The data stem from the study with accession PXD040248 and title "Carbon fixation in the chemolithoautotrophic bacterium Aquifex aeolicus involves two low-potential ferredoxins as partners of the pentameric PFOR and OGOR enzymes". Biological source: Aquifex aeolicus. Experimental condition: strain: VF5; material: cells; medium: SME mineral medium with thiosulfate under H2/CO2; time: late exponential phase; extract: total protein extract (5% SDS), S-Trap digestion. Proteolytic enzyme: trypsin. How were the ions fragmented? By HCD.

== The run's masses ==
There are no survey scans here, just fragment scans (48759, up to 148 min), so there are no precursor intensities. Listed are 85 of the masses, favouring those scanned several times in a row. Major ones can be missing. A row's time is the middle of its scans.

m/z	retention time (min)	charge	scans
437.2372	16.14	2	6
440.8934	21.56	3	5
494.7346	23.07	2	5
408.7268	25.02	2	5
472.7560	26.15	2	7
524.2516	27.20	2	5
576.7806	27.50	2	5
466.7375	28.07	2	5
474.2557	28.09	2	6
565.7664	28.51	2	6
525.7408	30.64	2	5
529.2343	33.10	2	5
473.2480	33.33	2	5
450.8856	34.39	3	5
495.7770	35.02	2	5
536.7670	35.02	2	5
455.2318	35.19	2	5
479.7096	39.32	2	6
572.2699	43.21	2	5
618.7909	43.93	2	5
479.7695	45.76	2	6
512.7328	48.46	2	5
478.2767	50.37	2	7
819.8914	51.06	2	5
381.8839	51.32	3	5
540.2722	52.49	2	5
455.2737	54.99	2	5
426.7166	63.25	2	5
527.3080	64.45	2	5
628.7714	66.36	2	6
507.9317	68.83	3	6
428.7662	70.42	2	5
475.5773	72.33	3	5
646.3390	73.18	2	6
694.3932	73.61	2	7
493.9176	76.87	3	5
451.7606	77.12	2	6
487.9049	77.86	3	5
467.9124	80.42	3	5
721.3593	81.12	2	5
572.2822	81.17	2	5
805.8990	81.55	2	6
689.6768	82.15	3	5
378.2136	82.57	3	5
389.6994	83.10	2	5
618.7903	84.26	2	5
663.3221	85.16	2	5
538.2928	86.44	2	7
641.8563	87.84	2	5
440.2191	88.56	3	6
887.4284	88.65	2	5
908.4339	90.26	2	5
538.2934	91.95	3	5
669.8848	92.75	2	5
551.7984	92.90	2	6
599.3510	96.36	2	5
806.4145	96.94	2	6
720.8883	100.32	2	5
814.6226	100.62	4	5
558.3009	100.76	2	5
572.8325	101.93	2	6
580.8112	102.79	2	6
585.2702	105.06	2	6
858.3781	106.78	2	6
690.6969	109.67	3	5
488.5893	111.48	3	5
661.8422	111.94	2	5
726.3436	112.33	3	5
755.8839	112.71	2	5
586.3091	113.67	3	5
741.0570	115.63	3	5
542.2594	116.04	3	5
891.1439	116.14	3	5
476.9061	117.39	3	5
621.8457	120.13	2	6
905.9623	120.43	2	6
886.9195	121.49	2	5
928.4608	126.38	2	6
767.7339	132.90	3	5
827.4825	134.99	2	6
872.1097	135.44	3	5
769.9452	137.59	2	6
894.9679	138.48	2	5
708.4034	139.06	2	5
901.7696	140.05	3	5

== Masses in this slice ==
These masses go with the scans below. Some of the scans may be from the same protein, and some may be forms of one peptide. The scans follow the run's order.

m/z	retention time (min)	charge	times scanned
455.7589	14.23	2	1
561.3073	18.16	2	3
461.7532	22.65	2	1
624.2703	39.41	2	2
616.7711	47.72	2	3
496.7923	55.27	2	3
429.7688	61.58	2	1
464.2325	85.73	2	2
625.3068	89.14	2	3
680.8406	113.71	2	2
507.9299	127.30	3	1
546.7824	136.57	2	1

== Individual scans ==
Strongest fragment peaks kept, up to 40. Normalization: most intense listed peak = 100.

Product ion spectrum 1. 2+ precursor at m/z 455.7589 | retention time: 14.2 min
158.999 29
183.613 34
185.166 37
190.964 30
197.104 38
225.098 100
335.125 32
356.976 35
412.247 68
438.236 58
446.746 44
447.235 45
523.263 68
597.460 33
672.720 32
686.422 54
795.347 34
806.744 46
Peaks accounted for:
225.098  b2
412.247  y7^2+
523.263  b5
686.422  y6
446.746  parent-18^2+
197.104  a2
Top hit: SHNLAIQK (confidence 55%); alternatively something else (confidence 45%)
Source protein: Uncharacterized protein aq_1277 (aq_1277, O67313), if the peptide is right

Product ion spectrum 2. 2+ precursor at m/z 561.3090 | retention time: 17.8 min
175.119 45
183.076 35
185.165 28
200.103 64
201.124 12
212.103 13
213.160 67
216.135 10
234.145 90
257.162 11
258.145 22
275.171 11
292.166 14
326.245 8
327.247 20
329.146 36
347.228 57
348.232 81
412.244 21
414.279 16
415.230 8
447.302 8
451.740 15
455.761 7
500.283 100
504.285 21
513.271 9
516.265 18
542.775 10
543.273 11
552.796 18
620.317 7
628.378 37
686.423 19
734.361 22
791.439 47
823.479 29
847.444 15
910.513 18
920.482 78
Peaks accounted for:
823.479  y7
258.145  y2-17
734.361  b7
412.244  y7^2+
504.285  y9^2+
686.423  y6
910.513  y8
552.796  parent-17^2+
847.444  b8
212.103  b2
257.162  y2-18
275.171  y2
455.761  y8^2+
Top hit: NPSHNLAIQK (confidence 99%)
Source protein: Uncharacterized protein aq_1277 (aq_1277, O67313)
Further peaks fit a co-eluting peptide: AQEYKPIDR (2+), giving y1 175.119, b2 200.103, b3 329.146, y4 500.283, y5 628.378, y6 791.439, y7 920.482

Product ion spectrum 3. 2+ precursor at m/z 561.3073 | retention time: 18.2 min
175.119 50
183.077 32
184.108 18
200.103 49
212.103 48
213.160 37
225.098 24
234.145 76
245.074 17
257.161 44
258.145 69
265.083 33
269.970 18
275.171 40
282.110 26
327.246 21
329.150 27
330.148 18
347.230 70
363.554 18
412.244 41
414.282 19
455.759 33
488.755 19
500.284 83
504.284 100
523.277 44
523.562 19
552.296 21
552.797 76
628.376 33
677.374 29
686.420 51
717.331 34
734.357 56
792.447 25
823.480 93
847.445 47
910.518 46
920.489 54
The same precursor as scan 2 and at about the same time. Shared peaks include scan 2's b8, y2, y6, y7, y7^2+, y8, y8^2+ and y9^2+.
Peaks accounted for:
504.284  y9^2+
823.480  y7
552.797  parent-17^2+
258.145  y2-17
734.357  b7
686.420  y6
212.103  b2
847.445  b8
910.518  y8
257.161  y2-18
412.244  y7^2+
275.171  y2
717.331  b7-17
455.759  y8^2+
282.110  b3-17
225.098  int(SH)
552.296  parent-18^2+
184.108  a2
Top hit: NPSHNLAIQK (confidence 99%)
Source protein: Uncharacterized protein aq_1277 (aq_1277, O67313)

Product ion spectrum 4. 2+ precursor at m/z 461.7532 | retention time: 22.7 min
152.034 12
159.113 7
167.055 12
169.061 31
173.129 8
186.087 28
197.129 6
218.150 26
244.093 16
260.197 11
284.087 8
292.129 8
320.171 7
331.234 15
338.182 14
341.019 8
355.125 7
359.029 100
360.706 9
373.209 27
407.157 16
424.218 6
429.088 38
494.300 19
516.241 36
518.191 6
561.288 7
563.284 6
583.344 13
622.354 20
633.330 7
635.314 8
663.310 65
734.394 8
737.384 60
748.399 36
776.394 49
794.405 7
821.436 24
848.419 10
Peaks accounted for:
663.310  b5
776.394  b6
748.399  a6
516.241  b4
260.197  y2
635.314  a5
Top hit: TREEFLK (confidence 90%)
Source protein: GTP cyclohydrolase 1 (folE, O66603)
Further peaks fit a co-eluting peptide: GQDGAYLAK (2+), giving b2 186.087, y2 218.150, y3 331.234, y4 494.300, y6 622.354, y7 737.384

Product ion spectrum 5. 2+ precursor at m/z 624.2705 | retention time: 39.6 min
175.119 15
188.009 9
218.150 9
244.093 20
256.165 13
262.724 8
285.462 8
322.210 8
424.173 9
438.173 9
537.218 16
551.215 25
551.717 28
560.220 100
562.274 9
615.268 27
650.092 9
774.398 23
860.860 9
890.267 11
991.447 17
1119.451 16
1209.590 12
Peaks accounted for: none made
Top hit: none found

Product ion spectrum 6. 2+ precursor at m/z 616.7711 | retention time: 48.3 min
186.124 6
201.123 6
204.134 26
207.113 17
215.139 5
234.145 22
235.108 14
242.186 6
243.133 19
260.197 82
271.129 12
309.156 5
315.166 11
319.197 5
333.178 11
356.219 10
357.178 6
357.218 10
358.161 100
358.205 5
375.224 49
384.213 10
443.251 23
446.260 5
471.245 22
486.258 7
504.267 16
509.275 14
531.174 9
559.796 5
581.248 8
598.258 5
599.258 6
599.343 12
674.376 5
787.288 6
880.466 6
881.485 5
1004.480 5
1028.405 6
Peaks accounted for: none made
Top hit: no reliable match

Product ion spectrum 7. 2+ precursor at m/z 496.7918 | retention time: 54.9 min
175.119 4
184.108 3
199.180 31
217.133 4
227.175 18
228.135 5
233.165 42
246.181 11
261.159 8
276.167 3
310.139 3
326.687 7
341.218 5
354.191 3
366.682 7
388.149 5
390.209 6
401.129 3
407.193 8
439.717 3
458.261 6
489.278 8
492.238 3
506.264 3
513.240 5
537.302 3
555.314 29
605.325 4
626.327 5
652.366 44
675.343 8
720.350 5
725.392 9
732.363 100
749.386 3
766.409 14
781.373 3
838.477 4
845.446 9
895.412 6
Peaks accounted for:
652.366  y6
199.180  a2
555.314  y5
227.175  b2
766.409  y7
246.181  y2
407.193  int(PPPD)
326.687  y6^2+
458.261  y4
341.218  b3
749.386  y7-17
537.302  y5-18
310.139  int(PPD)
506.264  int(PPPDV)
Top hit: LLNPPPDVK (confidence 99%)
Source protein: Uncharacterized protein aq_1277 (aq_1277, O67313)
Further peaks fit a co-eluting peptide: FLGGEVSGAR (2+), giving y1 175.119, b2 261.159, y4 390.209, y5 489.278, y7 675.343, y8 732.363, y9 845.446

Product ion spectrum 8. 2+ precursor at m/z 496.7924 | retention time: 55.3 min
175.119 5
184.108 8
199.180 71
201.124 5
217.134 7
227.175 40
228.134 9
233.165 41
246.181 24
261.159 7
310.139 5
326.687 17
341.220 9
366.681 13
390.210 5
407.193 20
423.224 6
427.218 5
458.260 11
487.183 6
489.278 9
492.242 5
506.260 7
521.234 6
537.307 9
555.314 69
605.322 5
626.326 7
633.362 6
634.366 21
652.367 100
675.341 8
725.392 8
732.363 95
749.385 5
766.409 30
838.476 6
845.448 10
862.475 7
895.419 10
Same precursor as scan 7 and at about the same time. The peaks in common include scan 7's b2, b3, y2, y4, y5, y6, y6^2+ and y7.
Peaks accounted for:
652.367  y6
199.180  a2
555.314  y5
227.175  b2
766.409  y7
246.181  y2
407.193  int(PPPD)
326.687  y6^2+
458.260  y4
228.134  int(LN)
341.220  b3
537.307  y5-18
506.260  int(PPPDV)
749.385  y7-17
310.139  int(PPD)
Top hit: LLNPPPDVK (confidence 99%)
Source protein: Uncharacterized protein aq_1277 (aq_1277, O67313)
Further peaks fit a co-eluting peptide: FLGGEVSGAR (2+), giving y1 175.119, b2 261.159, y4 390.210, y5 489.278, y7 675.341, y8 732.363, y9 845.448

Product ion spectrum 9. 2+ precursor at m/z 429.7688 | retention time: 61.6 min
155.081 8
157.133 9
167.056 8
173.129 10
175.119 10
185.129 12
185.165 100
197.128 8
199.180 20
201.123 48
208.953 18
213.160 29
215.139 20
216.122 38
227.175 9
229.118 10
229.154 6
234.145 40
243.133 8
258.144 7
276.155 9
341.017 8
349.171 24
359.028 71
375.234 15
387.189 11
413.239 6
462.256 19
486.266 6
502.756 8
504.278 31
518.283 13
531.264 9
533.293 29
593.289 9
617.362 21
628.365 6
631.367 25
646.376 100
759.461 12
Peaks accounted for:
185.165  a2
646.376  y6
201.123  int(ID-28)
234.145  y2
213.160  b2
533.293  y5
349.171  y3
199.180  int(IL-28)
462.256  y4
185.129  int(LA)
759.461  y7
387.189  int(AIDS)
229.118  int(ID)
157.133  int(LA-28)
227.175  int(IL)
258.144  y5-18^2+
413.239  int(LAID)
628.365  y6-18
Top hit: VILAIDSK (confidence 99%)
Source protein: 1-(5-phosphoribosyl)-5-[(5-phosphoribosylamino)methylideneamino] imidazole-4-carboxamide isomerase (hisA, O67328)

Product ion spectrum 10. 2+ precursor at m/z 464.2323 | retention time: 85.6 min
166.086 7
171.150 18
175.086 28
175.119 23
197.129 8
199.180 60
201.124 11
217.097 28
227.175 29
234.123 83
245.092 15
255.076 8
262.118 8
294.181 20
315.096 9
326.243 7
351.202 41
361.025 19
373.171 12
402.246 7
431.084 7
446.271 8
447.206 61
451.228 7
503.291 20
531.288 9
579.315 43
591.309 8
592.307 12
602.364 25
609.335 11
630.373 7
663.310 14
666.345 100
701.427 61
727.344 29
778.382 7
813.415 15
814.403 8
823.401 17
Peaks accounted for:
666.345  y6
234.123  a2
579.315  y5
351.202  y3
294.181  y2
813.415  y7
245.092  b2-17
373.171  int(SDLG)
262.118  b2
Top hit: NFSDLGFK (confidence 99%)
Source protein: 1-(5-phosphoribosyl)-5-[(5-phosphoribosylamino)methylideneamino] imidazole-4-carboxamide isomerase (hisA, O67328)

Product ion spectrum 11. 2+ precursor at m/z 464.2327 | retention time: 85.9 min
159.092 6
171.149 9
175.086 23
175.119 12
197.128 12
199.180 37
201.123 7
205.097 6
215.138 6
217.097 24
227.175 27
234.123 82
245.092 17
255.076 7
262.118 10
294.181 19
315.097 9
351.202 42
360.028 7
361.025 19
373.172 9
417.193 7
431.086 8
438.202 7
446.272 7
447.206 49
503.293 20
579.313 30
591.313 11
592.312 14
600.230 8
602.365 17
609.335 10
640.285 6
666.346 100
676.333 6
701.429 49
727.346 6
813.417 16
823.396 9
Same precursor as scan 10 and at about the same time. Recurring here: that scan's b2, y2, y3, y5, y6 and y7.
Peaks accounted for:
666.346  y6
234.123  a2
351.202  y3
579.313  y5
294.181  y2
245.092  b2-17
813.417  y7
262.118  b2
373.172  int(SDLG)
205.097  int(GF)
Top hit: NFSDLGFK (confidence 99%)
Source protein: 1-(5-phosphoribosyl)-5-[(5-phosphoribosylamino)methylideneamino] imidazole-4-carboxamide isomerase (hisA, O67328)

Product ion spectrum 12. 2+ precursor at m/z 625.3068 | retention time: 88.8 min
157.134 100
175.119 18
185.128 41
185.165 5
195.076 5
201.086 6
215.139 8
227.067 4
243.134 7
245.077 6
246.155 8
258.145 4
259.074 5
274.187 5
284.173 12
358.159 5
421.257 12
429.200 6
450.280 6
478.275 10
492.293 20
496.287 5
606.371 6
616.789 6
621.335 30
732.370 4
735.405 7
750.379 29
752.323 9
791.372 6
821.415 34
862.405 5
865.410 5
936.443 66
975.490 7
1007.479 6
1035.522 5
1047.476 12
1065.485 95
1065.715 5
Peaks accounted for:
157.134  a2
1065.485  y9
936.443  y8
185.128  b2
821.415  y7
621.335  y5
750.379  y6
492.293  y4
175.119  y1
1047.476  y9-18
421.257  y3
215.139  int(IE-28)
243.134  int(IE)
245.077  int(ED)
616.789  parent-17^2+
429.200  b4
201.086  int(AE)
274.187  y2
358.159  int(IED)
732.370  y6-18
227.067  int(ED-18)
Top hit: AIEDAEEAFVR (confidence 99%)
Source protein: Uncharacterized protein aq_1277 (aq_1277, O67313)

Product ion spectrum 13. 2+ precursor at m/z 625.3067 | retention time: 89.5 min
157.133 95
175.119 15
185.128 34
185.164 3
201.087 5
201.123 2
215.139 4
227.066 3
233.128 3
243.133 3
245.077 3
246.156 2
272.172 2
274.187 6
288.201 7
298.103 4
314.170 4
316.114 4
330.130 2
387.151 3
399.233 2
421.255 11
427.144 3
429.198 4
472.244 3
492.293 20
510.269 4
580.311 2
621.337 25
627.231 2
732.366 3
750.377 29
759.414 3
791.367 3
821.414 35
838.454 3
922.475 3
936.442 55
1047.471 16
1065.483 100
The same precursor as scan 12. Shared peaks include that scan's y2, y3, y4, y5, y6, y7, y8 and y9.
Peaks accounted for:
1065.483  y9
157.133  a2
936.442  y8
821.414  y7
185.128  b2
750.377  y6
621.337  y5
492.293  y4
1047.471  y9-18
175.119  y1
421.255  y3
274.187  y2
201.087  int(AE)
298.103  int(EDA-18)
316.114  int(EDA)
314.170  b3
429.198  b4
215.139  int(IE-28)
243.133  int(IE)
732.366  y6-18
227.066  int(ED-18)
245.077  int(ED)
330.130  int(AEE)
Top hit: AIEDAEEAFVR (confidence 99%)
Source protein: Uncharacterized protein aq_1277 (aq_1277, O67313)

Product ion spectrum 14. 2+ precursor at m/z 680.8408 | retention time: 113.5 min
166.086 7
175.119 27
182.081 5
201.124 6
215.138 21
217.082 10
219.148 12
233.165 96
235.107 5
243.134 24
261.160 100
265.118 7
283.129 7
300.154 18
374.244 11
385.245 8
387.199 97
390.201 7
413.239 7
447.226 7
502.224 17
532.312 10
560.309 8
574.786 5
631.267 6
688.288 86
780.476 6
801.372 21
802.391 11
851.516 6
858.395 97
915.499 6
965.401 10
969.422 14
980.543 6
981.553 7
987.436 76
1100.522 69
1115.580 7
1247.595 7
Peaks accounted for:
261.160  b2
387.199  y3
858.395  y8
233.165  a2
688.288  y6
987.436  y9
1100.522  y10
175.119  y1
243.134  int(LE)
801.372  y7
215.138  int(LE-28)
300.154  int(LEG)
502.224  y4
969.422  y9-18
374.244  b3
532.312  a5
560.309  b5
447.226  int(FLEG)
1247.595  y11
390.201  int(FLE)
413.239  int(LEGI)
631.267  y5
Top hit: LFLEGIGEDPDR (confidence 99%)
Source protein: GTP cyclohydrolase 1 (folE, O66603)

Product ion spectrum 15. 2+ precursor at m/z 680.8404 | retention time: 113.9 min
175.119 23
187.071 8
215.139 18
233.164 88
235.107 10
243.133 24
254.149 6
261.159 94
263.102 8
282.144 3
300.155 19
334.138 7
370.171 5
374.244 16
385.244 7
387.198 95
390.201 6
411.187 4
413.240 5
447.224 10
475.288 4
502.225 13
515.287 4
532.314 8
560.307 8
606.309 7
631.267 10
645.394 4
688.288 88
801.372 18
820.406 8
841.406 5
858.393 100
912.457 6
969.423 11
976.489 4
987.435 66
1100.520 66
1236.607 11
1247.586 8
Same precursor as scan 14 and at about the same time. The peaks in common include that scan's y4, y5, y6, y7, y8, y9, y10 and y11.
Peaks accounted for:
858.393  y8
387.198  y3
261.159  b2
688.288  y6
233.164  a2
1100.520  y10
987.435  y9
243.133  int(LE)
175.119  y1
300.155  int(LEG)
801.372  y7
215.139  int(LE-28)
374.244  b3
502.225  y4
969.423  y9-18
447.224  int(FLEG)
631.267  y5
532.314  a5
1247.586  y11
560.307  b5
187.071  int(EG)
390.201  int(FLE)
370.171  y3-17
413.240  int(LEGI)
282.144  int(LEG-18)
Top hit: LFLEGIGEDPDR (confidence 99%)
Source protein: GTP cyclohydrolase 1 (folE, O66603)

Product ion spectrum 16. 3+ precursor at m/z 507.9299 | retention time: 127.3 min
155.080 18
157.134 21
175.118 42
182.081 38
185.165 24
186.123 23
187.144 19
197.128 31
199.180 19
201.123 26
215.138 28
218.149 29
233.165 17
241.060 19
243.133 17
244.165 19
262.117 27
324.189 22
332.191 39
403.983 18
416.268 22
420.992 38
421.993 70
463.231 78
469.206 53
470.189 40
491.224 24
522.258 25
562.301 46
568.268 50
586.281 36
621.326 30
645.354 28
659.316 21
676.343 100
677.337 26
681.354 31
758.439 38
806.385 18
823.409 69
Peaks accounted for:
676.343  y6
463.231  y4
823.409  y7
469.206  b5-18
568.268  b6-18
562.301  y5
470.189  b5-17
332.191  y3
586.281  b6
681.354  b7-18
218.149  y2
262.117  int(FN)
201.123  y2-17
659.316  y6-17
806.385  y7-17
Top hit: QATADVLFNVMNAK (confidence 99%)
Source protein: Uncharacterized protein aq_1277 (aq_1277, O67313)

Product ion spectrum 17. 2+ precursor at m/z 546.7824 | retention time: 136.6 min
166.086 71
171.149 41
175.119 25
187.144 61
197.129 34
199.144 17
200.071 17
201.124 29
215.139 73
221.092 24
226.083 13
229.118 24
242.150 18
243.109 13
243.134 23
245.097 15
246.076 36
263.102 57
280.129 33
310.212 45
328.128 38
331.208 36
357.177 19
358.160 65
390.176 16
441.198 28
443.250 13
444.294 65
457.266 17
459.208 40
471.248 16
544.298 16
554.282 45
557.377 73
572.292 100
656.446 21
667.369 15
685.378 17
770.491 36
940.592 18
Peaks accounted for:
572.292  b5
215.139  b2
166.086  y1
358.160  int(LED)
187.144  a2
263.102  y2-17
310.212  b3-18
554.282  b5-18
459.208  int(TLED)
197.129  b2-18
280.129  y2
201.124  int(DL-28)
229.118  int(DL)
243.134  int(LE)
357.177  int(DLQ)
242.150  int(LQ)
457.266  b4
685.378  b6
390.176  y3-18
544.298  a5
471.248  int(LEDL)
667.369  b6-18
243.109  int(QN)
Top hit: ITLEDLQNF (confidence 99%)
Source protein: 1-(5-phosphoribosyl)-5-[(5-phosphoribosylamino)methylideneamino] imidazole-4-carboxamide isomerase (hisA, O67328)

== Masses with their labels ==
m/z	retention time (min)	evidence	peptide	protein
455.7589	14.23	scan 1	SHNLAIQK (uncertain)	aq_1277, if the peptide is right
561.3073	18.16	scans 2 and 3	NPSHNLAIQK	aq_1277
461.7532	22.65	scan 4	TREEFLK	folE
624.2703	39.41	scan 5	not assigned	-
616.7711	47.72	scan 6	not assigned	-
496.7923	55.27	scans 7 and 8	LLNPPPDVK	aq_1277
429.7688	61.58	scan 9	VILAIDSK	hisA
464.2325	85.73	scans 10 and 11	NFSDLGFK	hisA
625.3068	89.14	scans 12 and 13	AIEDAEEAFVR	aq_1277
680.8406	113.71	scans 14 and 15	LFLEGIGEDPDR	folE
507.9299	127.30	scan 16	QATADVLFNVMNAK	aq_1277
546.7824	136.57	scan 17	ITLEDLQNF	hisA

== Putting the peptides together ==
- Scans 2, 3, 7, 8, 12, 13 and 16: 4 peptides of Uncharacterized protein aq_1277 (aq_1277, O67313). These scans cover residues 40-49, 59-67, 122-135 and 174-184 of its 190 residues. Scan 1 may belong here too.
- Scans 4, 14 and 15: 2 peptides of GTP cyclohydrolase 1 (folE, O66603). These scans cover residues 14-25 and 173-179 of its 184 residues.
- Scans 9, 10, 11 and 17: 3 peptides of 1-(5-phosphoribosyl)-5-[(5-phosphoribosylamino)methylideneamino] imidazole-4-carboxamide isomerase (hisA, O67328). These scans cover residues 42-49, 128-135 and 230-238 of its 238 residues.